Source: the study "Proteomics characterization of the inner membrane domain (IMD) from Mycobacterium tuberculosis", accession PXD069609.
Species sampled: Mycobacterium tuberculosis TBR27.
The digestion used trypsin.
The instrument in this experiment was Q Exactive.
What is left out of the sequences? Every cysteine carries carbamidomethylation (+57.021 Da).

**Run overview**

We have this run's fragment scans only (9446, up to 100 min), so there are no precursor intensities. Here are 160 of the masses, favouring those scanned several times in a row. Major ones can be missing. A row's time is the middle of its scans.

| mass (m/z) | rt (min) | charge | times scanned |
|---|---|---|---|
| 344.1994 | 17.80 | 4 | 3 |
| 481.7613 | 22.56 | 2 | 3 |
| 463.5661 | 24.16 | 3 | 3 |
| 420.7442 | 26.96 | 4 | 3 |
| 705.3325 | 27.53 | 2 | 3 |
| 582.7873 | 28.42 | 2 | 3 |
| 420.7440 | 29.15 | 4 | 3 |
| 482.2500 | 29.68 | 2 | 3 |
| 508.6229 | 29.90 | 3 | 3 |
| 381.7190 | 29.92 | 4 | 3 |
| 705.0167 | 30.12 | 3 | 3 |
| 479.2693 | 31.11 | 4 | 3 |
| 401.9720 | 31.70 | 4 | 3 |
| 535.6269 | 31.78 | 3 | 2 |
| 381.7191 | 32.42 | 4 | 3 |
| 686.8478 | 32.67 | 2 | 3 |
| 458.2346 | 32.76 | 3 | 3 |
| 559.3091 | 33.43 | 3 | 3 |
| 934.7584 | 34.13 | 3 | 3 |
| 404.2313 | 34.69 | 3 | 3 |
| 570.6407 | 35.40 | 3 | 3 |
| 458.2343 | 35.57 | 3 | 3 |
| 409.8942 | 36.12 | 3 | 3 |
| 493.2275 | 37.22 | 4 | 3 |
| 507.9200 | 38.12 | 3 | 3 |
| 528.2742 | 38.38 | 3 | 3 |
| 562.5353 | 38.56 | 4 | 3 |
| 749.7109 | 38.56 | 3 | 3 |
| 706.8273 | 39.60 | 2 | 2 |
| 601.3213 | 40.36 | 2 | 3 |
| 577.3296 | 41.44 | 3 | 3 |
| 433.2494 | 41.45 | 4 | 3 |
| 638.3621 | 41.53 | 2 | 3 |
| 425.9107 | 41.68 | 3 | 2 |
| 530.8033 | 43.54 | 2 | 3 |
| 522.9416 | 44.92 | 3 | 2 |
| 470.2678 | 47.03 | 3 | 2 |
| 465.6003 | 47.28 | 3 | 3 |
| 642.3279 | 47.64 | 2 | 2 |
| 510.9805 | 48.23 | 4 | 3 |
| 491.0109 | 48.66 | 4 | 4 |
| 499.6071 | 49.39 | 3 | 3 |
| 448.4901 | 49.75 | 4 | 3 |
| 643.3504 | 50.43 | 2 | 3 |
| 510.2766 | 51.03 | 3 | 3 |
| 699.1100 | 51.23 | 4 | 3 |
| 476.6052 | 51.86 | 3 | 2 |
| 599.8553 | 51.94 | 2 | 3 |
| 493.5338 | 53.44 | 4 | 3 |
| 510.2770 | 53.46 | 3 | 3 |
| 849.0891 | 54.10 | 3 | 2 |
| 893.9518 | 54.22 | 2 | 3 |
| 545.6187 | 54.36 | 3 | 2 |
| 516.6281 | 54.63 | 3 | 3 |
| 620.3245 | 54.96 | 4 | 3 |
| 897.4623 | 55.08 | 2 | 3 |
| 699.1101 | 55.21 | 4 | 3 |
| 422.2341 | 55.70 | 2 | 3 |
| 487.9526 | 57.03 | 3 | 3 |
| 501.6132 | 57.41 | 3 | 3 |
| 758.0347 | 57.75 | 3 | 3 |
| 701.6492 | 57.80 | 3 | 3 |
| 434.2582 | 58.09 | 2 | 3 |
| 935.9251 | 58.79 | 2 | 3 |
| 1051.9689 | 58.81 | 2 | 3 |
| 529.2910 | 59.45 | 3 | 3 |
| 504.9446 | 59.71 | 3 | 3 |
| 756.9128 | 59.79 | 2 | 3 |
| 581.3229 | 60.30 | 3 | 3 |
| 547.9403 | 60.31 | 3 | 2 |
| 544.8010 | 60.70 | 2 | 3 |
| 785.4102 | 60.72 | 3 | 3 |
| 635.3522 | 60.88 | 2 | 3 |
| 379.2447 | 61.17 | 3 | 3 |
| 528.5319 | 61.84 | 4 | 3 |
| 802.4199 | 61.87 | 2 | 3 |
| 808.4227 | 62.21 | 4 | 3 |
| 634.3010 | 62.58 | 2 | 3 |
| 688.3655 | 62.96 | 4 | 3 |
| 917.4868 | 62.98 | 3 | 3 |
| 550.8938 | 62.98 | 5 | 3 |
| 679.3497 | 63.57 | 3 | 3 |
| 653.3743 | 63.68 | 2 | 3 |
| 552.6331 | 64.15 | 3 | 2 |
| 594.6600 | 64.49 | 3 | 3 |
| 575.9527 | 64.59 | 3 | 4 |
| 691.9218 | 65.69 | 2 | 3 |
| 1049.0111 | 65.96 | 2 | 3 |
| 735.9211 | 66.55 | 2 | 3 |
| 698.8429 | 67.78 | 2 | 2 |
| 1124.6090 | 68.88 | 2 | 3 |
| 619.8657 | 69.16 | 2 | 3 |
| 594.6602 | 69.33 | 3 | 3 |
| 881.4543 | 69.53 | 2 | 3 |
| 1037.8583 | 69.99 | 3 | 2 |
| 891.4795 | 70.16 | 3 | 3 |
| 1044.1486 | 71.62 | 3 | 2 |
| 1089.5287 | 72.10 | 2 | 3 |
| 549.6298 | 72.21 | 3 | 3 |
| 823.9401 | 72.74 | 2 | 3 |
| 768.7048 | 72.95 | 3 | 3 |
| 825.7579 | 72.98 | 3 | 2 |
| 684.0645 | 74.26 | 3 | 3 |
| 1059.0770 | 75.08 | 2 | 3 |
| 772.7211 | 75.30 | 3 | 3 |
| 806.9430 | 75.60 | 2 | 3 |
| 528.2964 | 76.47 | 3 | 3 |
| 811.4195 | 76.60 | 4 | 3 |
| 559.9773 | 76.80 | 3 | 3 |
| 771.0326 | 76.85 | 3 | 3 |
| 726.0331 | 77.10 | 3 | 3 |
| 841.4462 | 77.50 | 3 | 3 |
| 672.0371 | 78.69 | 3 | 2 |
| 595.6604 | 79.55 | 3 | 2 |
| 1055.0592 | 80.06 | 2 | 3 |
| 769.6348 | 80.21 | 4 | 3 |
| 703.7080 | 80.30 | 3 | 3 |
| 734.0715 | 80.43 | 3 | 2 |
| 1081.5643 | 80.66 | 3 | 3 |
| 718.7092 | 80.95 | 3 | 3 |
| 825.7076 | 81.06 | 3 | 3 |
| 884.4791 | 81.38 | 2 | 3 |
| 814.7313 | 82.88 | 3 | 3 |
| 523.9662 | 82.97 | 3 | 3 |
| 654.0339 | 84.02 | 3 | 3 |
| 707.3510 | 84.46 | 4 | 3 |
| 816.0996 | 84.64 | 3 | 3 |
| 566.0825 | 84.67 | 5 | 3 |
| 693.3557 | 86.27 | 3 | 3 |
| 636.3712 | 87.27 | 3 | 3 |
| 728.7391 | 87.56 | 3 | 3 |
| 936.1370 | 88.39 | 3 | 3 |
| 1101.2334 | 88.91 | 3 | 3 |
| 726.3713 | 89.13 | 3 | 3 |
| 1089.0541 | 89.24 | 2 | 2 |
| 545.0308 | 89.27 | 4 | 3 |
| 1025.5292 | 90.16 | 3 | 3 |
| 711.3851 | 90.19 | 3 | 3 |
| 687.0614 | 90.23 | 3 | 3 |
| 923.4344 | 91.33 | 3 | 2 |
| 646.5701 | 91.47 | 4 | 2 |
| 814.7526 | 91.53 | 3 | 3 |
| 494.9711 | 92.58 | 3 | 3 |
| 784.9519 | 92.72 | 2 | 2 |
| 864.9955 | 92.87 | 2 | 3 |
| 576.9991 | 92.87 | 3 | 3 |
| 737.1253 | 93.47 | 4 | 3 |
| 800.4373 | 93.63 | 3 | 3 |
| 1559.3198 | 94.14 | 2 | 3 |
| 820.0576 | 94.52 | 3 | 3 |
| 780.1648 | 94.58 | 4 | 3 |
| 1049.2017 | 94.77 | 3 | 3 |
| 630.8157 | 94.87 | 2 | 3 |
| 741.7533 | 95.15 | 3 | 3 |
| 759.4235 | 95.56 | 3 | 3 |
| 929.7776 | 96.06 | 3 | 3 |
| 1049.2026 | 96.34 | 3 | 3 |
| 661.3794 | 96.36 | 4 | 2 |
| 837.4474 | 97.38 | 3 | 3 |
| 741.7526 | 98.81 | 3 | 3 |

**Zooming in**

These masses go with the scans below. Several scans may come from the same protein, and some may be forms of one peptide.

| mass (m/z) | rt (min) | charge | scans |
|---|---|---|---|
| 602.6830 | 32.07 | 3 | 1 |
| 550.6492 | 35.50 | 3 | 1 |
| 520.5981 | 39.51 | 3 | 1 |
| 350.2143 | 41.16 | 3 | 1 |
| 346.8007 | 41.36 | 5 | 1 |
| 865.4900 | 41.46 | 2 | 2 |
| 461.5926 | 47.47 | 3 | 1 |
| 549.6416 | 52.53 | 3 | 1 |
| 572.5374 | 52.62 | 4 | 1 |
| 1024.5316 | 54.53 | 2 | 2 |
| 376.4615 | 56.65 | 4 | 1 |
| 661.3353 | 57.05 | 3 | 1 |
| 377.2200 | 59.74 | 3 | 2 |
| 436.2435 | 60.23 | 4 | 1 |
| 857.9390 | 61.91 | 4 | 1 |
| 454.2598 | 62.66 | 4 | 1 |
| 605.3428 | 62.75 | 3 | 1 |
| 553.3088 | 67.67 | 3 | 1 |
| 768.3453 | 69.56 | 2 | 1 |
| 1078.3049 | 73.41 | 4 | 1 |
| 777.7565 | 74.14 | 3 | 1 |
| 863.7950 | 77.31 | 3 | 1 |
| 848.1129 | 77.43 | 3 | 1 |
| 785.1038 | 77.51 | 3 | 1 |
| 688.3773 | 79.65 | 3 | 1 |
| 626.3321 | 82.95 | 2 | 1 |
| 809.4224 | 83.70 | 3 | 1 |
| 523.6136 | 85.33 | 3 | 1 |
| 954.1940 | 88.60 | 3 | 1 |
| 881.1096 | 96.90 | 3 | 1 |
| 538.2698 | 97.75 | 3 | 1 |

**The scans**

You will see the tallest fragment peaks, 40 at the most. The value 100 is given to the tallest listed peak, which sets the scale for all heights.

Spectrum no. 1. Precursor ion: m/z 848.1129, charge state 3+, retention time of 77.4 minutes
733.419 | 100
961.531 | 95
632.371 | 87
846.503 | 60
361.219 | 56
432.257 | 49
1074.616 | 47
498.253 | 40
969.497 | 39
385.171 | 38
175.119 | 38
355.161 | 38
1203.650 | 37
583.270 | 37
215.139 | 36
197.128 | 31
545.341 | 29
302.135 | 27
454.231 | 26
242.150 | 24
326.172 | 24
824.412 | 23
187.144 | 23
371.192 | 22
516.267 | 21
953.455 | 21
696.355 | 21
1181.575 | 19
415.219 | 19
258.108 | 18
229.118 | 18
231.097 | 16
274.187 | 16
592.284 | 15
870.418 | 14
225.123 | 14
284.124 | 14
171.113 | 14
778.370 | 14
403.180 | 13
Fragment assignments: 733.419: y(7), 961.531: y(9), 632.371: y(6), 846.503: y(8), 361.219: y(3), 432.257: y(4), 1074.616: y(10), 498.253: b(5)-H2O, 969.497: b(10), 175.119: y(1), 355.161: internal PGAE, 1203.650: y(11), 583.270: internal PGAEVE, 215.139: b(2), 197.128: b(2)-H2O, 545.341: y(5), 302.135: internal TEA, 454.231: internal PGAEV, 242.150: internal LQ, 326.172: b(3)-H2O, 187.144: a(2), 371.192: internal ELQ, 516.267: b(5), 415.219: b(4), 258.108: internal QE, 229.118: internal EV, 231.097: internal TE, 274.187: y(2), 870.418: b(9), 284.124: internal TEA-H2O, 403.180: internal TEAT
Proposed peptides:
1. ITEATPGAEVELQELDLTSLASVR (confidence 0.99)
From: Probable oxidoreductase (Rv0068, O53613)

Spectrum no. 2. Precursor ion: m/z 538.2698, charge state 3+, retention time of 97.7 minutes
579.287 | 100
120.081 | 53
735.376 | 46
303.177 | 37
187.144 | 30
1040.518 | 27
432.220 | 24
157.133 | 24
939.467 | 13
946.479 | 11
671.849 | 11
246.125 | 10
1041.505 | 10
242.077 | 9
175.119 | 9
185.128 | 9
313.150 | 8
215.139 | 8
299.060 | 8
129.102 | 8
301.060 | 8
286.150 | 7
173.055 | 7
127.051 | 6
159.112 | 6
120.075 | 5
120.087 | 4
Fragment assignments: 579.287: y(4), 120.081: immonium F, 735.376: y(6), 303.177: y(2), 187.144: internal TI-CO, 1040.518: y(9), 432.220: y(3), 939.467: y(8), 1041.505: y(9) 13C, 242.077: b(3)-H2O, 175.119: y(1), 215.139: internal TI, 286.150: y(2)-NH3, 173.055: b(2)
Proposed peptides:
1. GDSVTITGFGVFEQR (confidence 0.99)
From: DNA-binding protein HupB (hupB, P9WMK7)

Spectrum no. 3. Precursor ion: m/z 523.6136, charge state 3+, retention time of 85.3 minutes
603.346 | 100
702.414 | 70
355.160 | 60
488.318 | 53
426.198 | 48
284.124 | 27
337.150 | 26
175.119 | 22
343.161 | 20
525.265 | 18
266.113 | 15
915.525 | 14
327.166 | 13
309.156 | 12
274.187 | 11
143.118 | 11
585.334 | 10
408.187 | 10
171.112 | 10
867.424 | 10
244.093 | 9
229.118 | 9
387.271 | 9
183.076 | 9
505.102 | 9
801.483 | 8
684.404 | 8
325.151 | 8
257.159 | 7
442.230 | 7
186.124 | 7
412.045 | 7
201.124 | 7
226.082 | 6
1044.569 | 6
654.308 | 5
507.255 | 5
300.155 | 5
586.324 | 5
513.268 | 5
Fragment assignments: 603.346: y(5), 702.414: y(6), 355.160: b(4), 488.318: y(4), 426.198: b(5), 284.124: b(3), 337.150: b(4)-H2O, 175.119: y(1), 343.161: internal VEN, 525.265: b(6), 266.113: b(3)-H2O, 915.525: y(8), 327.166: a(4), 274.187: y(2), 143.118: internal AV-CO, 585.334: y(5)-H2O, 408.187: b(5)-H2O, 171.112: internal AV, 867.424: b(9), 244.093: internal EN, 229.118: internal VE, 387.271: y(3), 183.076: b(2), 801.483: y(7), 684.404: y(6)-H2O, 325.151: internal VEN-H2O, 257.159: y(2)-NH3, 442.230: internal VENV, 201.124: internal VE-CO, 226.082: internal EN-H2O, 1044.569: y(9), 654.308: b(7), 507.255: b(6)-H2O, 300.155: internal AVE, 586.324: y(5)-NH3
Proposed peptides:
1. (pyro)-QATAAVENVVDTIVR (confidence 0.99)
From: DNA-binding protein HupB (hupB, P9WMK7)

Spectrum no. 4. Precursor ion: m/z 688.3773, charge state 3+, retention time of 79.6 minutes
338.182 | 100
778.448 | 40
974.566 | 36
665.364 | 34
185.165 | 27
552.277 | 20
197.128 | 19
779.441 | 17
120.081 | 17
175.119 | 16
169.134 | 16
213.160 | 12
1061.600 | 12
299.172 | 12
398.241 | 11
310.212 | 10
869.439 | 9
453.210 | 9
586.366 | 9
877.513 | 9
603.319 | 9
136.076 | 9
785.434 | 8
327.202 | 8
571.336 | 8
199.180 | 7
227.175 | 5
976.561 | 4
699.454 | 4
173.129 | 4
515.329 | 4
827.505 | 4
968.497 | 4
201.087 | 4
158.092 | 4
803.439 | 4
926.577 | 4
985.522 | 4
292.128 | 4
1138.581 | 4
Fragment assignments: 338.182: y(2), 778.448: y(6), 974.566: y(8), 665.364: y(5), 185.165: a(2), 552.277: y(4), 197.128: internal PV, 779.441: y(6) 13C, 120.081: immonium F, 175.119: y(1), 169.134: internal PV-CO, 213.160: b(2), 1061.600: y(9), 299.172: internal NAL, 398.241: b(4), 310.212: internal PVL, 453.210: y(3), 877.513: y(7), 136.076: immonium Y, 327.202: b(3), 199.180: internal LI-CO, 227.175: internal LI, 201.087: internal AE, 158.092: y(1)-NH3, 292.128: internal SGF
Proposed peptides:
1. IVNALSGFAESPVLIVDYR (confidence 0.99)
From: Carboxylesterase/phospholipase LipF (lipF, O06350)

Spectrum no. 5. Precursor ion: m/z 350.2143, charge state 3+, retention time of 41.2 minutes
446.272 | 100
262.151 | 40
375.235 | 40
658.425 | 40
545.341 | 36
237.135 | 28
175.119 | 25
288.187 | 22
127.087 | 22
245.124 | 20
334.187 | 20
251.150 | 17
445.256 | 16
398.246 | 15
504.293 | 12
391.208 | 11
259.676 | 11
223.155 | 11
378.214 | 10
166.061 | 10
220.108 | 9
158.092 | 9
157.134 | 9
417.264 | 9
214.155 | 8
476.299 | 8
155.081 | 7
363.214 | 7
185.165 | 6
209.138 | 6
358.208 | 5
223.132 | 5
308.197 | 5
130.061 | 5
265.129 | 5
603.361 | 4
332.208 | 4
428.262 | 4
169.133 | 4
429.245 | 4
Fragment assignments: 446.272: y(4), 262.151: y(2), 375.235: y(3), 658.425: y(6), 545.341: y(5), 237.135: internal VH, 175.119: y(1), 127.087: a(2), 245.124: y(2)-NH3, 334.187: internal PVH, 251.150: internal HL, 398.246: y(7)++, 504.293: b(5), 391.208: b(4), 223.155: internal HL-CO, 158.092: y(1)-NH3, 476.299: a(5), 155.081: b(2), 363.214: a(4), 209.138: internal VH-CO, 358.208: y(3)-NH3, 603.361: b(6), 428.262: y(4)-H2O, 429.245: y(4)-NH3
Proposed peptides:
1. GPVHLVALSR (confidence 0.99)
From: Biotin-dependent 3-methylcrotonyl-coenzyme A carboxylase alpha1 subunit (accA2, A0AAQ2Z292)

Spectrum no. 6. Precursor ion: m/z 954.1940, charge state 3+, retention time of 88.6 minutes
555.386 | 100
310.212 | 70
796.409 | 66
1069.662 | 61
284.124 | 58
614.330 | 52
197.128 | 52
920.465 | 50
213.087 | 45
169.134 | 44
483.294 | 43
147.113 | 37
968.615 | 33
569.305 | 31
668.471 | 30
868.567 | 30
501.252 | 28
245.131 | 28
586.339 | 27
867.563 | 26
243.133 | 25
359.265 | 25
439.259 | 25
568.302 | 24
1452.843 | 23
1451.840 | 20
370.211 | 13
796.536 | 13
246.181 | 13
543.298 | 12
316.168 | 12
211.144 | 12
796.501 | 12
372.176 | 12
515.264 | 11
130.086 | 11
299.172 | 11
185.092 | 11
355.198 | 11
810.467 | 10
Fragment assignments: 555.386: y(5), 310.212: internal PVL, 1069.662: y(10), 284.124: internal PDA, 614.330: b(7), 147.113: y(1), 968.615: y(9), 668.471: y(6), 245.131: b(2), 586.339: a(7), 867.563: y(8), 359.265: y(3), 439.259: internal PVLE, 568.302: internal PVLEE, 1452.843: y(14) 13C, 1451.840: y(14), 796.536: y(7), 246.181: y(2), 316.168: b(3), 372.176: internal LEE, 515.264: b(6), 130.086: y(1)-NH3, 299.172: internal AAGV
Proposed peptides:
1. LMAAAGVPVLEELDPDAVTTAQLPVLVK (confidence 0.99)
From: Biotin-dependent 3-methylcrotonyl-coenzyme A carboxylase alpha1 subunit (accA2, A0AAQ2Z292)

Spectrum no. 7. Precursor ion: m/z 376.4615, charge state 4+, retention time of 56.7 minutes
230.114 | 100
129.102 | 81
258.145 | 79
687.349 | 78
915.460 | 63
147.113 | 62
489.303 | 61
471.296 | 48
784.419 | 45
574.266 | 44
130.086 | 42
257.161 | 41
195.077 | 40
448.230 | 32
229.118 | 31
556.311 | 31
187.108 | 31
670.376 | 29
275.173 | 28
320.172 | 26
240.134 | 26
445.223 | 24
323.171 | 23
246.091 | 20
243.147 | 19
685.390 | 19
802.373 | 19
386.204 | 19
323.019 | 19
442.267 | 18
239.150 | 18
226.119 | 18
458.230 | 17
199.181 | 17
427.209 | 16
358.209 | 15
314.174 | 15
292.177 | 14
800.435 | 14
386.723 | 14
Fragment assignments: 230.114: internal TQ, 129.102: y(1)-H2O, 258.145: y(2)-NH3, 687.349: b(6), 915.460: b(8), 147.113: y(1), 489.303: y(4), 471.296: y(4)-H2O, 574.266: b(5), 130.086: y(1)-NH3, 257.161: y(2)-H2O, 229.118: internal ID, 275.173: y(2), 445.223: b(4), 246.091: b(2), 243.147: internal NK, 685.390: y(6)-H2O, 442.267: internal KAEL, 458.230: b(8)++, 427.209: b(4)-H2O, 358.209: y(3)-H2O, 314.174: internal AEL, 800.435: b(7)
Proposed peptides:
1. MNKAELIDVLTQK (confidence 0.99)
From: DNA-binding protein HupB (hupB, P9WMK7)

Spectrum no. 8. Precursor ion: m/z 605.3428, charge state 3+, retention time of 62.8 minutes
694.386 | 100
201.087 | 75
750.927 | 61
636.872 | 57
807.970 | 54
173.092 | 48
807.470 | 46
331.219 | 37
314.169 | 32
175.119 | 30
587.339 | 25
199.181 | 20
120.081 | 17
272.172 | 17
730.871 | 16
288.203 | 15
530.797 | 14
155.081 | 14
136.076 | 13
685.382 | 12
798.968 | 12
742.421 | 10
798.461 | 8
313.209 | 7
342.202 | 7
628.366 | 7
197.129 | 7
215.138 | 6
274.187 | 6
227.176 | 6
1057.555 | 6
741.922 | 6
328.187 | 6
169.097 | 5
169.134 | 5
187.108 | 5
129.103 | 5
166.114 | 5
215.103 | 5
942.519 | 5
Fragment assignments: 694.386: y(12)++, 201.087: b(2), 750.927: y(13)++, 636.872: y(11)++, 807.970: y(14)++ 13C, 173.092: a(2), 807.470: y(14)++, 331.219: y(2), 314.169: b(3), 175.119: y(1), 587.339: y(10)++, 199.181: internal LI-CO, 530.797: y(9)++, 798.968: y(14)-H2O++ 13C, 742.421: y(13)-H2O++ 13C, 798.461: y(14)-H2O++, 313.209: y(2)-H2O, 342.202: internal LID, 197.129: internal LT-H2O, 215.138: internal LT, 227.176: internal LI, 741.922: y(13)-H2O++, 328.187: internal IDV, 187.108: internal DV-CO, 166.114: y(2)++, 215.103: internal DV, 942.519: y(8)-NH3
Proposed peptides:
1. AELIDVLTQKLGSDRR (confidence 0.99)
From: DNA-binding protein HupB (hupB, P9WMK7)

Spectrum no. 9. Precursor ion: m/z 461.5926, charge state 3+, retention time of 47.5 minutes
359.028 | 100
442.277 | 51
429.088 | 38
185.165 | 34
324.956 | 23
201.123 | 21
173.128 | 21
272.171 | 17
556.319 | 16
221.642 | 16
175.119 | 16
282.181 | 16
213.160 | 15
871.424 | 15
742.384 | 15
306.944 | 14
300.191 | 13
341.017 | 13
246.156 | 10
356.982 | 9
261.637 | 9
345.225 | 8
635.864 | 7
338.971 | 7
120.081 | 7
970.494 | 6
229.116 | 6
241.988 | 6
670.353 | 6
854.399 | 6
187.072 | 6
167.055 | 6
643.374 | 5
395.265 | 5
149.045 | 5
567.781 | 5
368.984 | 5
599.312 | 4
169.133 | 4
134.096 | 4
Fragment assignments: 272.171: y(2), 175.119: y(1), 970.494: y(10), 599.312: b(6)
Proposed peptides:
1. LADLDAVGAAITPR (confidence 0.90)
From: Cystathionine gamma-synthase (metB, P9WGB7)
Apparently also in the isolation window: IVSLVEGENPVAR [z=3] - 213.160: b(2), 246.156: y(2), 300.191: b(3), 345.225: y(3), 442.277: y(4), 556.319: y(5), 742.384: y(7), 871.424: y(8)

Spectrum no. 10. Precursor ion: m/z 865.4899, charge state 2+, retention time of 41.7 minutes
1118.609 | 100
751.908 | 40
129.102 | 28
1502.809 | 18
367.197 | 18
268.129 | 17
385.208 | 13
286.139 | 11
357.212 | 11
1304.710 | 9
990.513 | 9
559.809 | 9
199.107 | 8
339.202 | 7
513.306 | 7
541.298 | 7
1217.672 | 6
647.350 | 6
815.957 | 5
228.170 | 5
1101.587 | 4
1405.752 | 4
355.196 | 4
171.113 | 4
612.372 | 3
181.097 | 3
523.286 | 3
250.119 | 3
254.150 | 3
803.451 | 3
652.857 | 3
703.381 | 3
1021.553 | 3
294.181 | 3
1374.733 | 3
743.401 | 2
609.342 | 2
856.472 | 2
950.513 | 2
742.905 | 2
Fragment assignments: 1118.609: y(10), 751.908: y(14)++, 129.102: y(1)-H2O, 1502.809: y(14), 268.129: internal PTS-H2O, 385.208: internal PTSV, 286.139: internal PTS, 1304.710: y(12), 559.809: y(10)++, 199.107: internal PT, 513.306: b(5), 1217.672: y(11), 647.350: y(6), 815.957: y(15)++, 228.170: b(2), 1101.587: y(10)-NH3, 1405.752: y(13), 355.196: internal SVPA, 171.113: internal PT-CO, 612.372: b(6), 181.097: internal PT-H2O, 803.451: y(7), 652.857: y(12)++, 703.381: y(13)++, 1021.553: y(9), 294.181: y(2), 743.401: y(14)-NH3++, 609.342: y(11)++, 950.513: y(8), 742.905: y(14)-H2O++
Proposed peptides:
1. VKPTSVPAFRPGAQFK (confidence 0.99)
From: DNA-binding protein HupB (hupB, P9WMK7)

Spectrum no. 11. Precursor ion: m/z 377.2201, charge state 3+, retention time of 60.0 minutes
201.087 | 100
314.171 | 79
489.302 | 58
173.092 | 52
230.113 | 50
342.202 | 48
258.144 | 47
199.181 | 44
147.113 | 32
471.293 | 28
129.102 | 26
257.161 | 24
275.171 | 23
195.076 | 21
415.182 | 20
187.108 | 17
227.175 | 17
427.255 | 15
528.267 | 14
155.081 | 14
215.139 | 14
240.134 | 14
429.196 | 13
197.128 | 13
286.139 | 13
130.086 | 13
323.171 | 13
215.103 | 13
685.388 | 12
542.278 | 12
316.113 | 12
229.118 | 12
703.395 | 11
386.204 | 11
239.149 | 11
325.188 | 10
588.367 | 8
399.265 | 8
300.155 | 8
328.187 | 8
Compared with scan 7, the neutral mass is about 373.18 Da lighter. The peaks in common include that scan's y(1), y(2) and y(4). Moved by the same mass: scan 7's b(5) to 201.087 (b(2) here), b(6) to 314.171 (b(3) here), b(7) to 427.255 (b(4) here), b(8) to 542.278 (b(5) here).
Fragment assignments: 201.087: b(2), 314.171: b(3), 489.302: y(4), 173.092: a(2), 230.113: internal TQ, 342.202: internal LID, 258.144: y(2)-NH3, 199.181: internal LI-CO, 147.113: y(1), 471.293: y(4)-H2O, 129.102: y(1)-H2O, 257.161: y(2)-H2O, 275.171: y(2), 187.108: internal DV-CO, 227.175: internal LI, 427.255: b(4), 215.139: internal LT, 197.128: internal LT-H2O, 130.086: y(1)-NH3, 215.103: internal DV, 685.388: y(6)-H2O, 542.278: b(5), 229.118: internal ID, 703.395: y(6), 588.367: y(5), 399.265: a(4), 328.187: internal IDV
Proposed peptides:
1. AELIDVLTQK (confidence 0.99)
From: DNA-binding protein HupB (hupB, P9WMK7)

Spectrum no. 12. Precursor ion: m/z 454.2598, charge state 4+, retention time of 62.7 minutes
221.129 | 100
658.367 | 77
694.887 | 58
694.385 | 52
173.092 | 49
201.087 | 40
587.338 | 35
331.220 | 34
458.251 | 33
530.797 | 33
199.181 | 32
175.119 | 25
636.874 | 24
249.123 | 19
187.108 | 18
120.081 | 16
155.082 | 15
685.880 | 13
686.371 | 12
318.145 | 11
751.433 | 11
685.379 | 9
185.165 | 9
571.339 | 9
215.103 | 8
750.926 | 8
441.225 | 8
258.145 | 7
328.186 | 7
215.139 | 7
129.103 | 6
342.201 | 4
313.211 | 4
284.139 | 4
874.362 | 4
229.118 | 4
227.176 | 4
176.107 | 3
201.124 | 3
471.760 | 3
The same neutral mass as scan 8, in a different charge state and at about the same time. The peaks in common include scan 8's b(2), y(1), y(2), y(9)++, y(10)++, y(11)++, y(12)++ and y(13)++.
Fragment assignments: 694.887: y(12)++ 13C, 694.385: y(12)++, 173.092: a(2), 201.087: b(2), 587.338: y(10)++, 331.220: y(2), 530.797: y(9)++, 199.181: internal LI-CO, 175.119: y(1), 636.874: y(11)++, 187.108: internal DV-CO, 685.880: y(12)-NH3++, 686.371: y(12)-NH3++ 13C, 751.433: y(13)++ 13C, 685.379: y(6)-H2O, 215.103: internal DV, 750.926: y(13)++, 258.145: internal LGS, 328.186: internal IDV, 215.139: internal LT, 342.201: internal LID, 313.211: y(2)-H2O, 229.118: internal ID, 227.176: internal LI, 201.124: internal ID-CO, 471.760: y(8)-NH3++
Proposed peptides:
1. AELIDVLTQKLGSDRR (confidence 0.99)
From: DNA-binding protein HupB (hupB, P9WMK7)

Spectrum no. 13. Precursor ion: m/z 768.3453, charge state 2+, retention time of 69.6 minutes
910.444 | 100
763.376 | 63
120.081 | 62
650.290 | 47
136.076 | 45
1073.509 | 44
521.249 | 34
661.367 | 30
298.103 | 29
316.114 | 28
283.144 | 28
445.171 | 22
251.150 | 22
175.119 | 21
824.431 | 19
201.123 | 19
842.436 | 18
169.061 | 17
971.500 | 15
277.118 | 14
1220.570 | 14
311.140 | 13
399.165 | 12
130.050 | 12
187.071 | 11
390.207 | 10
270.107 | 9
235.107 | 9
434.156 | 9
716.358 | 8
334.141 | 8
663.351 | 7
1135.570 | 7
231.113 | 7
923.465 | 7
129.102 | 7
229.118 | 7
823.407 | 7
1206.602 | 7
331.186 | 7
Fragment assignments: 910.444: y(7), 763.376: y(6), 120.081: immonium F, 650.290: y(5), 136.076: immonium Y, 1073.509: y(8), 521.249: y(4), 298.103: b(3)-H2O, 316.114: b(3), 283.144: internal FY-CO, 445.171: b(4)-H2O, 175.119: y(1), 169.061: b(2)-H2O, 277.118: internal EF, 1220.570: y(9), 311.140: internal FY, 187.071: b(2), 390.207: y(3), 334.141: internal GEF
Proposed peptides:
1. EGEFYFLEMNTR (confidence 0.99)
From: Biotin-dependent 3-methylcrotonyl-coenzyme A carboxylase alpha1 subunit (accA2, A0AAQ2Z292)

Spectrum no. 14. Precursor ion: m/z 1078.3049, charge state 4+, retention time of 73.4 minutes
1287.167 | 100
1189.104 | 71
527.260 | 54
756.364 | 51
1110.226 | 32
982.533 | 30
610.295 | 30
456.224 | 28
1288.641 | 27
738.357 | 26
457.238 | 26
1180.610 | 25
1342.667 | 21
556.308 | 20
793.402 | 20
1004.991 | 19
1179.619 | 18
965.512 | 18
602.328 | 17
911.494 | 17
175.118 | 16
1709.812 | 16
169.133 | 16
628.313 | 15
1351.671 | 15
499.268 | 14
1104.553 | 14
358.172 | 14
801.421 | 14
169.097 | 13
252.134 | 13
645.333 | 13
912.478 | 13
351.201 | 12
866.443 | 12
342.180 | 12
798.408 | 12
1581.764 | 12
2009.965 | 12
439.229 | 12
Fragment assignments: 1287.167: y(23)++, 1189.104: y(21)++, 527.260: internal PPFNA, 1110.226: y(30)+++, 982.533: b(10), 456.224: internal PPFN, 457.238: b(5), 1180.610: y(10) 13C, 1342.667: y(24)-NH3++, 556.308: b(6), 1004.991: y(17)++, 1179.619: y(10), 965.512: b(10)-NH3, 602.328: y(5), 911.494: b(9), 175.118: y(1), 1709.812: y(15), 628.313: internal PPFNAT, 1351.671: y(12), 358.172: internal SAQA, 801.421: y(7), 169.097: b(2)-H2O, 342.180: internal VNQ, 798.408: b(8), 1581.764: y(14), 439.229: b(5)-H2O
Proposed peptides:
1. VSAQAVNQIAPPFNATQPVPATVWIQETGDHQLAQAQLDR (confidence 0.90)
From: Lipoarabinomannan carrier protein LprG (lprG, P9WK45)

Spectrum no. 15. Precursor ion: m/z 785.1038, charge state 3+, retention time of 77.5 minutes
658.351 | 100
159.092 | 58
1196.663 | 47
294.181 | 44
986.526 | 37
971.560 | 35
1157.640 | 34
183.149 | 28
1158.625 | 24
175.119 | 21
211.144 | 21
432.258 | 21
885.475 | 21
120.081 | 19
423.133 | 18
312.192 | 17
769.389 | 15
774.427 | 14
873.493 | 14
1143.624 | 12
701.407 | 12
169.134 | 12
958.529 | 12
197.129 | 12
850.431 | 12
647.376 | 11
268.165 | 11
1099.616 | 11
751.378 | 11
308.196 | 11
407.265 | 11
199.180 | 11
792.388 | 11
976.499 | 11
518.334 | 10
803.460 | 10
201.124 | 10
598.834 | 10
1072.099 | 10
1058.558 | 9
Fragment assignments: 658.351: y(6), 159.092: immonium W, 1196.663: y(11), 294.181: b(3), 986.526: y(9), 971.560: b(10), 1157.640: b(11), 183.149: internal PL-CO, 1158.625: b(11) 13C, 175.119: y(1), 211.144: internal PL, 432.258: y(4), 885.475: y(8), 312.192: internal PLT, 769.389: y(7)-NH3, 169.134: a(2), 197.129: b(2), 647.376: internal PPLPIE, 1099.616: y(10), 308.196: internal PPL, 407.265: b(4), 518.334: internal PPLPI, 803.460: b(8), 201.124: internal TV, 598.834: y(11)++
Proposed peptides:
1. VPPLPIEGPAWPLTVQPETGVR (confidence 0.99)
From: Phenylalanine--tRNA ligase beta subunit (pheT, P9WFU1)

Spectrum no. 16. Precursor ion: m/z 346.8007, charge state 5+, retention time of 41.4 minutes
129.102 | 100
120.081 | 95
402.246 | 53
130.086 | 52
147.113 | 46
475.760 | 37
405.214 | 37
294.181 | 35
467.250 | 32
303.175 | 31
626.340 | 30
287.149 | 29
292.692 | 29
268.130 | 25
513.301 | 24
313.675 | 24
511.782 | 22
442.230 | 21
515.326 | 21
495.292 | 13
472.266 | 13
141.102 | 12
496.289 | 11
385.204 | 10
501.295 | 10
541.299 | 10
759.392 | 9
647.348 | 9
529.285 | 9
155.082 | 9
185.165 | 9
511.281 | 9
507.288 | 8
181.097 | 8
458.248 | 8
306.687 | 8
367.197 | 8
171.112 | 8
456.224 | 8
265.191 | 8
Same neutral mass as scan 10, in a different charge state and at about the same time. Shared peaks include scan 10's b(5), y(2) and y(6).
Fragment assignments: 129.102: y(1)-H2O, 120.081: immonium F, 130.086: y(1)-NH3, 147.113: y(1), 475.760: y(8)++, 405.214: y(3)-NH3, 294.181: y(2), 467.250: y(8)-NH3++, 626.340: internal PAFRPG, 513.301: b(5), 495.292: b(5)-H2O, 472.266: internal PAFR, 385.204: internal PTSV, 647.348: y(6), 155.082: internal PG, 511.281: y(9)++, 458.248: internal FRPG, 306.687: b(6)++
Proposed peptides:
1. VKPTSVPAFRPGAQFK (confidence 0.90)
From: DNA-binding protein HupB (hupB, P9WMK7)

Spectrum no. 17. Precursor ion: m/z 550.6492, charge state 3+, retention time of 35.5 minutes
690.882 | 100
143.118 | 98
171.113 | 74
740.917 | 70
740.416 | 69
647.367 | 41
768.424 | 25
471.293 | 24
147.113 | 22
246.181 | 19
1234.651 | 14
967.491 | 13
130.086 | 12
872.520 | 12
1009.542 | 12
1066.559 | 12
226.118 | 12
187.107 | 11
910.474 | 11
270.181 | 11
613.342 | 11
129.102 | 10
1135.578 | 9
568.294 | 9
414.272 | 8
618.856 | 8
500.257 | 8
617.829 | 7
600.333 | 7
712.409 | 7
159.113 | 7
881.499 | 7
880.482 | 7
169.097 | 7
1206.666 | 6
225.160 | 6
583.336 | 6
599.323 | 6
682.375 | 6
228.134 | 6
Fragment assignments: 690.882: y(14)++, 143.118: a(2), 171.113: b(2), 740.917: y(15)++ 13C, 740.416: y(15)++, 647.367: y(13)++, 768.424: y(8), 471.293: y(5), 147.113: y(1), 246.181: y(2), 130.086: y(1)-NH3, 226.118: internal GPA, 187.107: internal VS, 270.181: b(3), 129.102: y(1)-H2O, 414.272: y(4), 600.333: y(6), 159.113: y(3)++, 169.097: internal PA, 583.336: y(11)++, 682.375: y(14)-NH3++
Proposed peptides:
1. AVVSGAQRLPAEGPAVK (confidence 0.99)
From: DNA-binding protein HupB (hupB, P9WMK7)

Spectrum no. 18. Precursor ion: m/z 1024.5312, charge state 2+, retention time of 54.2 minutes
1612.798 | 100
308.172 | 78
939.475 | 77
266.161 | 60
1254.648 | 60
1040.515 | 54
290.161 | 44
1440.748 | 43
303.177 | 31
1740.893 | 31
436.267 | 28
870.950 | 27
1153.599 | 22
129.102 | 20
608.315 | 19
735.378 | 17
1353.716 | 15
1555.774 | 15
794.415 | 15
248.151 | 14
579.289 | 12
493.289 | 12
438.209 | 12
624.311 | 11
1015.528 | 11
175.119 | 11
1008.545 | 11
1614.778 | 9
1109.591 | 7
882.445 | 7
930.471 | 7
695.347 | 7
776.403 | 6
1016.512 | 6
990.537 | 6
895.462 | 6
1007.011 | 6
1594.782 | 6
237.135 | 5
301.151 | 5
Compared with scan 2, this peptide measures about 435.26 Da heavier. Shared peaks include scan 2's y(1), y(2), y(4), y(6), y(8) and y(9). Shifted by that mass: that scan's b(2) to 608.315 (b(6) here).
Fragment assignments: 1612.798: y(15), 308.172: b(3), 939.475: y(8), 266.161: internal HK, 1254.648: y(11), 1040.515: y(9), 290.161: b(3)-H2O, 1440.748: y(13), 303.177: y(2), 1740.893: y(16), 436.267: b(4), 870.950: y(16)++, 1153.599: y(10), 608.315: b(6), 735.378: y(6), 1353.716: y(12), 1555.774: y(14), 794.415: b(8), 579.289: y(4), 493.289: b(5), 438.209: internal HKGD, 1015.528: p-H2O++, 175.119: y(1), 1008.545: b(10), 1109.591: b(11), 882.445: y(7), 930.471: y(17)-H2O++, 695.347: b(7), 776.403: b(8)-H2O, 990.537: b(10)-H2O, 895.462: b(9), 1594.782: y(15)-H2O, 237.135: internal VH, 301.151: internal KGD
Proposed peptides:
1. AVHKGDSVTITGFGVFEQR (confidence 0.99)
From: DNA-binding protein HupB (hupB, P9WMK7)

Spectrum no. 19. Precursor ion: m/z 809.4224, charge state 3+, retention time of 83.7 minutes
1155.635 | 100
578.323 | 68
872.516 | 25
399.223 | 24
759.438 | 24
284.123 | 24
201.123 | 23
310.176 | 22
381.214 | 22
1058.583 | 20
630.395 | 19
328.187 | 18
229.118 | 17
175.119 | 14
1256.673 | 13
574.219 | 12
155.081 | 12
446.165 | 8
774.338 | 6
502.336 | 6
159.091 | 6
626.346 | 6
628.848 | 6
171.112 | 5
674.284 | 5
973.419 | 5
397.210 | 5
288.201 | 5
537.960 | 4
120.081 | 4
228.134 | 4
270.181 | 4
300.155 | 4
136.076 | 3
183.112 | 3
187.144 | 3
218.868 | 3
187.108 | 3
Fragment assignments: 1155.635: y(10), 578.323: y(10)++, 872.516: y(7), 399.223: b(4), 759.438: y(6), 284.123: internal PGE, 201.123: a(2), 310.176: b(3)-H2O, 381.214: b(4)-H2O, 1058.583: y(9), 630.395: y(5), 328.187: b(3), 229.118: b(2), 175.119: y(1), 1256.673: y(11), 155.081: internal PG, 446.165: internal SGWD, 502.336: y(4), 159.091: immonium W, 626.346: b(7), 628.848: y(11)++, 171.112: internal VA, 397.210: internal PGEL, 288.201: y(2), 228.134: internal AVG, 270.181: internal VVA, 300.155: internal GEL
Proposed peptides:
1. EVVAVGASGWDVTPGELEQTLLR (confidence 0.99)
From: Phenylalanine--tRNA ligase beta subunit (pheT, P9WFU1)

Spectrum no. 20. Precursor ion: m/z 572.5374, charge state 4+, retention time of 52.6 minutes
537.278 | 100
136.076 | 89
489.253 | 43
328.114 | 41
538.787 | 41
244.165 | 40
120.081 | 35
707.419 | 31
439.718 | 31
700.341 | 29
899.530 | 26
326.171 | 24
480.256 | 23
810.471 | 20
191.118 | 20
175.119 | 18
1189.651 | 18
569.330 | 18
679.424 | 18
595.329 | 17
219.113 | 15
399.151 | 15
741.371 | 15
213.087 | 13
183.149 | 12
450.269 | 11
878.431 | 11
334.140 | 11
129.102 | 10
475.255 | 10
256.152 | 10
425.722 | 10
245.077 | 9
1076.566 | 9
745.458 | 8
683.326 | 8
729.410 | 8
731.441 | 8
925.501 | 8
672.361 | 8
Fragment assignments: 537.278: y(5), 136.076: immonium Y, 489.253: b(9)++, 328.114: internal PDD, 538.787: b(10)++, 120.081: immonium F, 439.718: b(8)++, 700.341: y(6), 326.171: internal IPD, 480.256: y(4), 175.119: y(1), 1189.651: b(11), 595.329: b(11)++, 399.151: internal PDDA, 741.371: b(7), 213.087: internal PD, 878.431: b(8), 1076.566: b(10)
Proposed peptides:
1. AMLRPGDHVVIPDDAYGGTFR (confidence 0.99)
From: Cystathionine gamma-synthase (metB, P9WGB7)

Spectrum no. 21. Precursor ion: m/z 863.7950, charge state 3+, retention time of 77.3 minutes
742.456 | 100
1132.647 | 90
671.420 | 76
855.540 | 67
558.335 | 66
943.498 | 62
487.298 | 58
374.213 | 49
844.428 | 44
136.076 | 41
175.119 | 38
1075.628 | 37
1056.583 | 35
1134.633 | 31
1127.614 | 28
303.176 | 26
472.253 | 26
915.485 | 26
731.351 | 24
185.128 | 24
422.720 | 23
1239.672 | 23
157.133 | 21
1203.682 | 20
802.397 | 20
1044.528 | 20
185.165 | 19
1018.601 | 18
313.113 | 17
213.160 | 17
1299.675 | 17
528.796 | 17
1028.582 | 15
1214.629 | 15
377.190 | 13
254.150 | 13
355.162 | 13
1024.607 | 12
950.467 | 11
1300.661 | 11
Fragment assignments: 742.456: y(7), 1132.647: y(11), 671.420: y(6), 855.540: y(8), 558.335: y(5), 943.498: b(8), 487.298: y(4), 374.213: y(3), 844.428: b(7), 136.076: immonium Y, 175.119: y(1), 1075.628: y(10), 1056.583: b(9), 1127.614: b(10), 303.176: y(2), 472.253: b(8)++, 731.351: b(6), 185.128: internal LA, 422.720: b(7)++, 157.133: internal LA-CO, 1203.682: y(12), 185.165: internal IV-CO, 1018.601: y(9), 213.160: internal IV, 1299.675: b(12), 528.796: b(9)++, 1028.582: a(9), 377.190: b(3), 355.162: internal PEQ, 1300.661: b(12) 13C
Proposed peptides:
1. GYRPEQIVLAGDSAGGYLALALAQR (confidence 0.99)
From: Carboxylesterase/phospholipase LipF (lipF, O06350)

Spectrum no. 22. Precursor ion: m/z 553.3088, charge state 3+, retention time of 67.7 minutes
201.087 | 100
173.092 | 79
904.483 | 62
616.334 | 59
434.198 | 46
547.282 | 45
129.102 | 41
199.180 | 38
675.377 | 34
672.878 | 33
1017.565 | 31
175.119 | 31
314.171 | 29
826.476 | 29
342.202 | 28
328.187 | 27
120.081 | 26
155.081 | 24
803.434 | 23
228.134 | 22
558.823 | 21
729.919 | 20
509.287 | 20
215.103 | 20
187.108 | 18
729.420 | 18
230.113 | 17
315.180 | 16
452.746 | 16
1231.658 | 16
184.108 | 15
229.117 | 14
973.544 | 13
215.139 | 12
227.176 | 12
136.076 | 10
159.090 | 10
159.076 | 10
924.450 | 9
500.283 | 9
Compared with scan 8, this peptide measures about 156.10 Da lighter. Recurring here: that scan's b(2), b(3) and y(1). Moved by the same mass, divided by the ion's charge: scan 8's y(9)++ to 452.746 (y(8)++ here), y(10)++ to 509.287 (y(9)++ here), y(11)++ to 558.823 (y(10)++ here), y(12)++ to 616.334 (y(11)++ here), y(13)++ to 672.878 (y(12)++ here).
Fragment assignments: 201.087: b(2), 173.092: a(2), 904.483: y(8), 616.334: y(11)++, 434.198: y(4), 547.282: y(5), 199.180: internal LI-CO, 675.377: y(6), 672.878: y(12)++, 1017.565: y(9), 175.119: y(1), 314.171: b(3), 342.202: internal LID, 328.187: internal IDV, 803.434: y(7), 558.823: y(10)++, 729.919: y(13)++ 13C, 509.287: y(9)++, 215.103: internal DV, 187.108: internal DV-CO, 729.420: y(13)++, 230.113: internal TQ, 452.746: y(8)++, 1231.658: y(11), 229.117: internal ID, 215.139: internal LT, 227.176: internal LI, 500.283: y(9)-H2O++
Proposed peptides:
1. AELIDVLTQKLGSDR (confidence 0.99)
From: DNA-binding protein HupB (hupB, P9WMK7)

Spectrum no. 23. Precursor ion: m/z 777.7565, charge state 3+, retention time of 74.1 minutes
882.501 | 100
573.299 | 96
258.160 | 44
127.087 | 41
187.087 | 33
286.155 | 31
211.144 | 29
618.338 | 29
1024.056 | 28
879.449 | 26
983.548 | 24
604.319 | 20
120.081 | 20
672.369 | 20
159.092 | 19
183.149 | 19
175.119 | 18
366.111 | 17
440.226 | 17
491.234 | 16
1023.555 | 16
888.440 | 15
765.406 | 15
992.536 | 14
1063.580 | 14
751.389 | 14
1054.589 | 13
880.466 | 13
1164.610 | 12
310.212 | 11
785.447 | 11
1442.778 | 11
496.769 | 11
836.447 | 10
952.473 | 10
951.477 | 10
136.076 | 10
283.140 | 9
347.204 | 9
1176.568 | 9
Fragment assignments: 882.501: y(8), 573.299: y(5), 258.160: a(2), 286.155: b(2), 211.144: internal PL, 1024.056: y(19)++ 13C, 983.548: y(9), 604.319: internal PGQAHL, 120.081: immonium F, 672.369: y(6), 159.092: immonium W, 183.149: internal PL-CO, 175.119: y(1), 440.226: b(4), 491.234: internal PGQAH, 1023.555: y(19)++, 765.406: b(14)-NH3++, 1054.589: y(10), 1164.610: b(10), 310.212: internal PLV, 785.447: y(7), 1442.778: y(13), 283.140: internal PGQ, 347.204: y(3)
Proposed peptides:
1. VWPGQAHLFQLATPLVPEATR (confidence 0.99)
From: Carboxylesterase/phospholipase LipF (lipF, O06350)

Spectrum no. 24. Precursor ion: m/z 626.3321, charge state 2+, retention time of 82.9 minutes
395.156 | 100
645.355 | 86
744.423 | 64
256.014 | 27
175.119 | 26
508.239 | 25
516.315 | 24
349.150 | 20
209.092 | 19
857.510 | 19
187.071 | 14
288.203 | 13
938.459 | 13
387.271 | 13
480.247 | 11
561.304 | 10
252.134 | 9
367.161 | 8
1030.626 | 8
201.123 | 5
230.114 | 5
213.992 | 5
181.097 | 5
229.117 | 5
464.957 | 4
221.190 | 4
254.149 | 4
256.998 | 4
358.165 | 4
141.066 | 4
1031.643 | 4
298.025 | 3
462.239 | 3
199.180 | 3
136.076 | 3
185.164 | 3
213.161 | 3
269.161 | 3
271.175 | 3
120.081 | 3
Fragment assignments: 395.156: b(4), 645.355: y(5), 744.423: y(6), 175.119: y(1), 508.239: b(5), 516.315: y(4), 209.092: b(2), 857.510: y(7), 187.071: internal AD, 288.203: y(2), 387.271: y(3), 480.247: a(5), 252.134: a(3), 367.161: a(4), 201.123: internal DL-CO, 181.097: a(2), 229.117: internal DL, 358.165: internal VEE, 185.164: internal LV-CO, 213.161: internal LV, 271.175: y(2)-NH3
Proposed peptides:
1. (pyro)-QPADLVEEVLR (confidence 0.99)
From: Phenylalanine--tRNA ligase beta subunit (pheT, P9WFU1)

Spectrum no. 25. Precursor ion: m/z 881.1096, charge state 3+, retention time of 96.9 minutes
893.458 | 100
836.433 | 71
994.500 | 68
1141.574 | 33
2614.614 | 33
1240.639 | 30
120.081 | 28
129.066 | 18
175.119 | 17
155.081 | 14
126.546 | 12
Fragment assignments: 893.458: y(8), 836.433: y(7), 994.500: y(9), 1141.574: y(10), 1240.639: y(11), 120.081: immonium F, 129.066: b(2), 175.119: y(1), 155.081: internal GP
Proposed peptides:
1. AGAGDLLEDIALFDVFTGPQIGEHR (confidence 0.90)
From: Phenylalanine--tRNA ligase beta subunit (pheT, P9WFU1)

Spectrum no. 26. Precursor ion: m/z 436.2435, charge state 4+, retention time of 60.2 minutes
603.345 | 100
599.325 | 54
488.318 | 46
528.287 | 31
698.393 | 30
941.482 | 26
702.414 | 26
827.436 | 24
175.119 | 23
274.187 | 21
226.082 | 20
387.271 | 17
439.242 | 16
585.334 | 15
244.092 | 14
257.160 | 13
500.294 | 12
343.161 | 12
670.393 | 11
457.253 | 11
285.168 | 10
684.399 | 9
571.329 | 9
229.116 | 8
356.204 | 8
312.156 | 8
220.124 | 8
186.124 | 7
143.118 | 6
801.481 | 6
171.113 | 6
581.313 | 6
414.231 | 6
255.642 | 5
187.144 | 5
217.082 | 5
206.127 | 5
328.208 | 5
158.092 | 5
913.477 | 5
Relative to scan 3, this peptide measures about 173.13 Da heavier. Recurring here: scan 3's y(1), y(2), y(3), y(4), y(5), y(6) and y(7). Moved by the same mass: that scan's b(2) to 356.204 (b(3) here), b(3) to 457.253 (b(4) here), b(4) to 528.287 (b(5) here), b(5) to 599.325 (b(6) here), b(6) to 698.393 (b(7) here).
Fragment assignments: 603.345: y(5), 599.325: b(6), 488.318: y(4), 528.287: b(5), 698.393: b(7), 941.482: b(9), 702.414: y(6), 827.436: b(8), 175.119: y(1), 274.187: y(2), 226.082: internal EN-H2O, 387.271: y(3), 439.242: b(4)-H2O, 585.334: y(5)-H2O, 244.092: internal EN, 257.160: y(2)-NH3, 500.294: a(5), 343.161: internal VEN, 670.393: a(7), 457.253: b(4), 285.168: b(2), 684.399: y(6)-H2O, 571.329: a(6), 229.116: internal VE, 356.204: b(3), 220.124: b(4)-H2O++, 143.118: internal AV-CO, 801.481: y(7), 171.113: internal AV, 581.313: b(6)-H2O, 255.642: b(5)-H2O++, 217.082: internal DT, 328.208: a(3), 158.092: y(1)-NH3, 913.477: a(9)
Proposed peptides:
1. RQATAAVENVVDTIVR (confidence 0.99)
From: DNA-binding protein HupB (hupB, P9WMK7)

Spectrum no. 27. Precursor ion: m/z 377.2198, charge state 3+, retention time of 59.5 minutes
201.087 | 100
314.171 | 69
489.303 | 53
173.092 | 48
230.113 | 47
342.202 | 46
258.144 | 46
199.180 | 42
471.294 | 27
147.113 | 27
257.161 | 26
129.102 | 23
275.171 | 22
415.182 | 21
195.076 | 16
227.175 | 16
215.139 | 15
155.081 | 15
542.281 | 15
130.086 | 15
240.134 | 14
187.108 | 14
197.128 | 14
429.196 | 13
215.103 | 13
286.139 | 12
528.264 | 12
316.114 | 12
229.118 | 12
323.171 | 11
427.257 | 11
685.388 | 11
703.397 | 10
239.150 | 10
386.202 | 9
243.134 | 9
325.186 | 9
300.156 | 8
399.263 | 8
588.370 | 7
The same precursor as scan 11. The peaks in common include that scan's b(3), b(4), b(5), y(1), y(2), y(4), y(5) and y(6).
Fragment assignments: 201.087: b(2), 314.171: b(3), 489.303: y(4), 173.092: a(2), 230.113: internal TQ, 342.202: internal LID, 258.144: y(2)-NH3, 199.180: internal LI-CO, 471.294: y(4)-H2O, 147.113: y(1), 257.161: y(2)-H2O, 129.102: y(1)-H2O, 275.171: y(2), 227.175: internal LI, 215.139: internal LT, 542.281: b(5), 130.086: y(1)-NH3, 187.108: internal DV-CO, 197.128: internal LT-H2O, 215.103: internal DV, 229.118: internal ID, 427.257: b(4), 685.388: y(6)-H2O, 703.397: y(6), 243.134: internal EL, 399.263: a(4), 588.370: y(5)
Proposed peptides:
1. AELIDVLTQK (confidence 0.99)
From: DNA-binding protein HupB (hupB, P9WMK7)

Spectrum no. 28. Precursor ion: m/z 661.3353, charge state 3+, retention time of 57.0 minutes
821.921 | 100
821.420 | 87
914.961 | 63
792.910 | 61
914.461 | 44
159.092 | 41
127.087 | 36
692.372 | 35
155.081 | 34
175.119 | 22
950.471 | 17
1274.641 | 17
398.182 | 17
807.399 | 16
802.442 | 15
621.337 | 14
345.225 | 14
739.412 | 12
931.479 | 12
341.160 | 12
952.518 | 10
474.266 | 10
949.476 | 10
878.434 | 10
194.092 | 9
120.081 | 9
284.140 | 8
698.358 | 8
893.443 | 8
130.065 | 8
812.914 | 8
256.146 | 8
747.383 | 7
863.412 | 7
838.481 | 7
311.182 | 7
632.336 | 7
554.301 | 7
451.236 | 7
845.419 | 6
Fragment assignments: 821.921: y(16)++ 13C, 821.420: y(16)++, 914.961: y(17)++ 13C, 792.910: y(15)++, 914.461: y(17)++, 159.092: immonium W, 127.087: a(2), 692.372: y(6), 155.081: b(2), 175.119: y(1), 1274.641: y(12), 398.182: b(4), 807.399: y(7), 621.337: y(5), 345.225: y(3), 341.160: b(3), 474.266: y(4), 949.476: y(9), 878.434: y(8), 120.081: immonium F, 284.140: internal PW, 812.914: y(16)-NH3++, 256.146: internal PW-CO, 311.182: internal PGR
Proposed peptides:
1. GPWGPGRPVEAADAFEAVR (confidence 0.99)
From: Phenylalanine--tRNA ligase beta subunit (pheT, P9WFU1)

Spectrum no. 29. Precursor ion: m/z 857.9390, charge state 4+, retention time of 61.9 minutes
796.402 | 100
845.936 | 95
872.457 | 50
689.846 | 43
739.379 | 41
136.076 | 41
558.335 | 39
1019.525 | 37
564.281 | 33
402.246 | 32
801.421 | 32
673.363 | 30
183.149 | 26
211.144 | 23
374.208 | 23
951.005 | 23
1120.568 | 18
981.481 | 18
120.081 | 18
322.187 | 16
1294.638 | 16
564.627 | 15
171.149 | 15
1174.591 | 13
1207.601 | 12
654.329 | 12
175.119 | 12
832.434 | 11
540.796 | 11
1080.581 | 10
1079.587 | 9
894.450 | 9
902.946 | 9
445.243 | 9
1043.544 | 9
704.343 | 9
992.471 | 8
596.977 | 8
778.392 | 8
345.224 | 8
Fragment assignments: 796.402: b(16)++, 845.936: b(17)++, 872.457: y(9), 689.846: b(14)++, 739.379: b(15)++, 136.076: immonium Y, 558.335: y(6), 1019.525: y(10), 402.246: y(4), 801.421: y(8), 673.363: y(7), 183.149: internal PI-CO, 211.144: internal PI, 374.208: internal PIY, 951.005: b(19)++, 1120.568: y(11), 981.481: b(9), 120.081: immonium F, 322.187: b(3), 1294.638: y(13), 1207.601: y(12), 654.329: b(13)++, 175.119: y(1), 445.243: internal PIYA, 345.224: y(3)
Proposed peptides:
1. AIHAGYRPDPATGAVNVPIYASSTFAQDGVGGLR (confidence 0.99)
From: Cystathionine gamma-synthase (metB, P9WGB7)

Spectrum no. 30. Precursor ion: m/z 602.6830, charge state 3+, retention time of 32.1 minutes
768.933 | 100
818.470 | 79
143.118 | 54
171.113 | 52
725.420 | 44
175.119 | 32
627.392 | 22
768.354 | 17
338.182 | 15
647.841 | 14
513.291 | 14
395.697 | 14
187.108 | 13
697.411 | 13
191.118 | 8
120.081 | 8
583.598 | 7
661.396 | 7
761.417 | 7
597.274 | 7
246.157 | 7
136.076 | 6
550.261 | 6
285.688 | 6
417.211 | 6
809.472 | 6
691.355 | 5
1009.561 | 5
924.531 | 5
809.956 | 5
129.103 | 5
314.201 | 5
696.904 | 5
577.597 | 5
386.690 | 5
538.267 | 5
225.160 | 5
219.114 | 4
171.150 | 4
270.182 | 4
Relative to scan 17, the neutral mass is about 156.10 Da heavier. Shared peaks include that scan's b(2) and b(3). Shifted by that mass, divided by the ion's charge: scan 17's y(5) to 627.392 (y(6) here), y(8) to 924.531 (y(9) here), y(11)++ to 661.396 (y(12)++ here), y(13)++ to 725.420 (y(14)++ here), y(14)++ to 768.933 (y(15)++ here).
Fragment assignments: 768.933: y(15)++, 818.470: y(16)++, 143.118: a(2), 171.113: b(2), 725.420: y(14)++, 175.119: y(1), 627.392: y(6), 187.108: internal VS, 661.396: y(12)++, 285.688: y(5)++, 809.472: y(8)-H2O, 924.531: y(9), 809.956: y(16)-NH3++, 314.201: y(6)++, 696.904: y(13)++, 270.182: b(3)
Proposed peptides:
1. AVVSGAQRLPAEGPAVKR (confidence 0.99)
From: DNA-binding protein HupB (hupB, P9WMK7)

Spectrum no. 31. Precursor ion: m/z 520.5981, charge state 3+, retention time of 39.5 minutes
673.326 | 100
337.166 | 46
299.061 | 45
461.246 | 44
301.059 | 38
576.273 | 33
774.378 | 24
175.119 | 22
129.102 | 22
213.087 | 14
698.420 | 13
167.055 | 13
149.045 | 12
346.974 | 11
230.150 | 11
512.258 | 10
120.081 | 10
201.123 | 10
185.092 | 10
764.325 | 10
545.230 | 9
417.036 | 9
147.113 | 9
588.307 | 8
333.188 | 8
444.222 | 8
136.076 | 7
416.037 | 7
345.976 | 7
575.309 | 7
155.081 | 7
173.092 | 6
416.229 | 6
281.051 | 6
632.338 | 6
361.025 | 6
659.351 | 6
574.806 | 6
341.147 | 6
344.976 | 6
Fragment assignments: 673.326: y(6), 337.166: y(6)++, 461.246: y(4), 576.273: y(5), 774.378: b(7), 175.119: y(1), 213.087: internal PD, 230.150: b(2), 185.092: internal PD-CO, 333.188: y(3), 444.222: y(12)+++, 155.081: internal TA-H2O, 173.092: internal TA, 416.229: b(3), 659.351: b(6), 341.147: internal PDQ
Proposed peptides:
1. TKWTAADIPDQTGR (confidence 0.99)
From: Probable oxidoreductase (Rv0068, O53613)

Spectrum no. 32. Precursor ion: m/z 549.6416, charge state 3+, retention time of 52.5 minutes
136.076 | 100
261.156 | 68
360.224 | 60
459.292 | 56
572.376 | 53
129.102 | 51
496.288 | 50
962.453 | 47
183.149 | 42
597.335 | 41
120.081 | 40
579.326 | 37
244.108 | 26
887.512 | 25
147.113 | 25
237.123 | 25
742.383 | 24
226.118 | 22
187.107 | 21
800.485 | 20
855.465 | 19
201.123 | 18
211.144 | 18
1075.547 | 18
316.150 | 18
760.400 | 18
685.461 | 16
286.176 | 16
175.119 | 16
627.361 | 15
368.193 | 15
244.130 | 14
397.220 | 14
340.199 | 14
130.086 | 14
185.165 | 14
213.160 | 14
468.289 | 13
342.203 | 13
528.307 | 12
Fragment assignments: 136.076: immonium Y, 261.156: y(2), 360.224: y(3), 459.292: y(4), 572.376: y(5), 129.102: y(1)-H2O, 496.288: b(6), 962.453: b(10), 597.335: b(7), 579.326: b(7)-H2O, 887.512: y(8), 147.113: y(1), 742.383: b(8)-H2O, 226.118: b(3)-NH3, 800.485: y(7), 201.123: internal VT, 1075.547: b(11), 316.150: internal SDL, 760.400: b(8), 685.461: y(6), 244.130: y(2)-NH3, 397.220: b(5), 340.199: b(4), 130.086: y(1)-NH3, 185.165: internal LV-CO, 213.160: internal LV, 468.289: a(6), 342.203: internal DLL
Proposed peptides:
1. KGGPGVTYSDLLVVNK (confidence 0.99)
From: Urease accessory protein UreG (ureG, P9WFE3)

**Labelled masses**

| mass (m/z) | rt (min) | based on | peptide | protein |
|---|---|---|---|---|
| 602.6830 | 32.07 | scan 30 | AVVSGAQRLPAEGPAVKR | hupB |
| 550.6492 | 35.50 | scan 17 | AVVSGAQRLPAEGPAVK | hupB |
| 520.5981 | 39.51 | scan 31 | TKWTAADIPDQTGR | Probable oxidoreductase (O53613) |
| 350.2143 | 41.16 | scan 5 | GPVHLVALSR | accA2 |
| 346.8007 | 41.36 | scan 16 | VKPTSVPAFRPGAQFK | hupB |
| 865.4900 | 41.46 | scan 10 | VKPTSVPAFRPGAQFK | hupB |
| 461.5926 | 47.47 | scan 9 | LADLDAVGAAITPR | metB |
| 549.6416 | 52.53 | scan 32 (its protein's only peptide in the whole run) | KGGPGVTYSDLLVVNK | ureG (rests on one peptide) |
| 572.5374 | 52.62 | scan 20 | AMLRPGDHVVIPDDAYGGTFR | metB |
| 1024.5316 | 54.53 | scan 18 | AVHKGDSVTITGFGVFEQR | hupB |
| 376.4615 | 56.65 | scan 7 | MNKAELIDVLTQK | hupB |
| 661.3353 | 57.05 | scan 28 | GPWGPGRPVEAADAFEAVR | pheT |
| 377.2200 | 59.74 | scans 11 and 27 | AELIDVLTQK | hupB |
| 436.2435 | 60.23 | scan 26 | RQATAAVENVVDTIVR | hupB |
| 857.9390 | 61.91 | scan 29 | AIHAGYRPDPATGAVNVPIYASSTFAQDGVGGLR | metB |
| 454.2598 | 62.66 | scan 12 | AELIDVLTQKLGSDRR | hupB |
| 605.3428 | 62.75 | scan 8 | AELIDVLTQKLGSDRR | hupB |
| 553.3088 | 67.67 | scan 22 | AELIDVLTQKLGSDR | hupB |
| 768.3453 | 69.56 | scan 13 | EGEFYFLEMNTR | accA2 |
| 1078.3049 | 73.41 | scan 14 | VSAQAVNQIAPPFNATQPVPATVWIQETGDHQLAQAQLDR | lprG |
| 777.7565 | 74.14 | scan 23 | VWPGQAHLFQLATPLVPEATR | lipF |
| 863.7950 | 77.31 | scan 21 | GYRPEQIVLAGDSAGGYLALALAQR | lipF |
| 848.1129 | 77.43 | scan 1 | ITEATPGAEVELQELDLTSLASVR | Probable oxidoreductase (O53613) |
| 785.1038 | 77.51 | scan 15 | VPPLPIEGPAWPLTVQPETGVR | pheT |
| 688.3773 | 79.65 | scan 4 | IVNALSGFAESPVLIVDYR | lipF |
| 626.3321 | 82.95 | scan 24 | (pyro)-QPADLVEEVLR | pheT |
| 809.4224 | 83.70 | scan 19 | EVVAVGASGWDVTPGELEQTLLR | pheT |
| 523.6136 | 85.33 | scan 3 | (pyro)-QATAAVENVVDTIVR | hupB |
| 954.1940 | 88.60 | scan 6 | LMAAAGVPVLEELDPDAVTTAQLPVLVK | accA2 |
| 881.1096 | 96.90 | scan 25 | AGAGDLLEDIALFDVFTGPQIGEHR | pheT |
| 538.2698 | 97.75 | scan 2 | GDSVTITGFGVFEQR | hupB |

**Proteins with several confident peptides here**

- Scans 1 and 31: 2 peptides of Probable oxidoreductase (Rv0068, O53613). These scans cover residues 2-15 and 58-81 of its 303 residues.
- Scans 2, 3, 7, 8, 10, 11, 12, 16, 17, 18, 22, 26, 27 and 30: 11 peptides of DNA-binding protein HupB (hupB, P9WMK7). These scans cover residues 3-55 and 73-106 of its 216 residues.
- Scans 4, 21 and 23: 3 peptides of Carboxylesterase/phospholipase LipF (lipF, O06350). These scans cover residues 131-149, 174-198 and 309-329 of its 373 residues.
- Scans 5, 6 and 13: 3 peptides of Biotin-dependent 3-methylcrotonyl-coenzyme A carboxylase alpha1 subunit (accA2, A0AAQ2Z292). These scans cover residues 120-147, 276-287 and 567-576 of its 667 residues.
- Scans 9, 20 and 29: 3 peptides of Cystathionine gamma-synthase (metB, P9WGB7). These scans cover residues 18-51, 96-116 and 134-147 of its 388 residues.
- Scans 15, 19, 24, 25 and 28: 5 peptides of Phenylalanine--tRNA ligase beta subunit (pheT, P9WFU1). These scans cover residues 10-32, 203-224, 470-480, 642-660 and 765-789 of its 831 residues.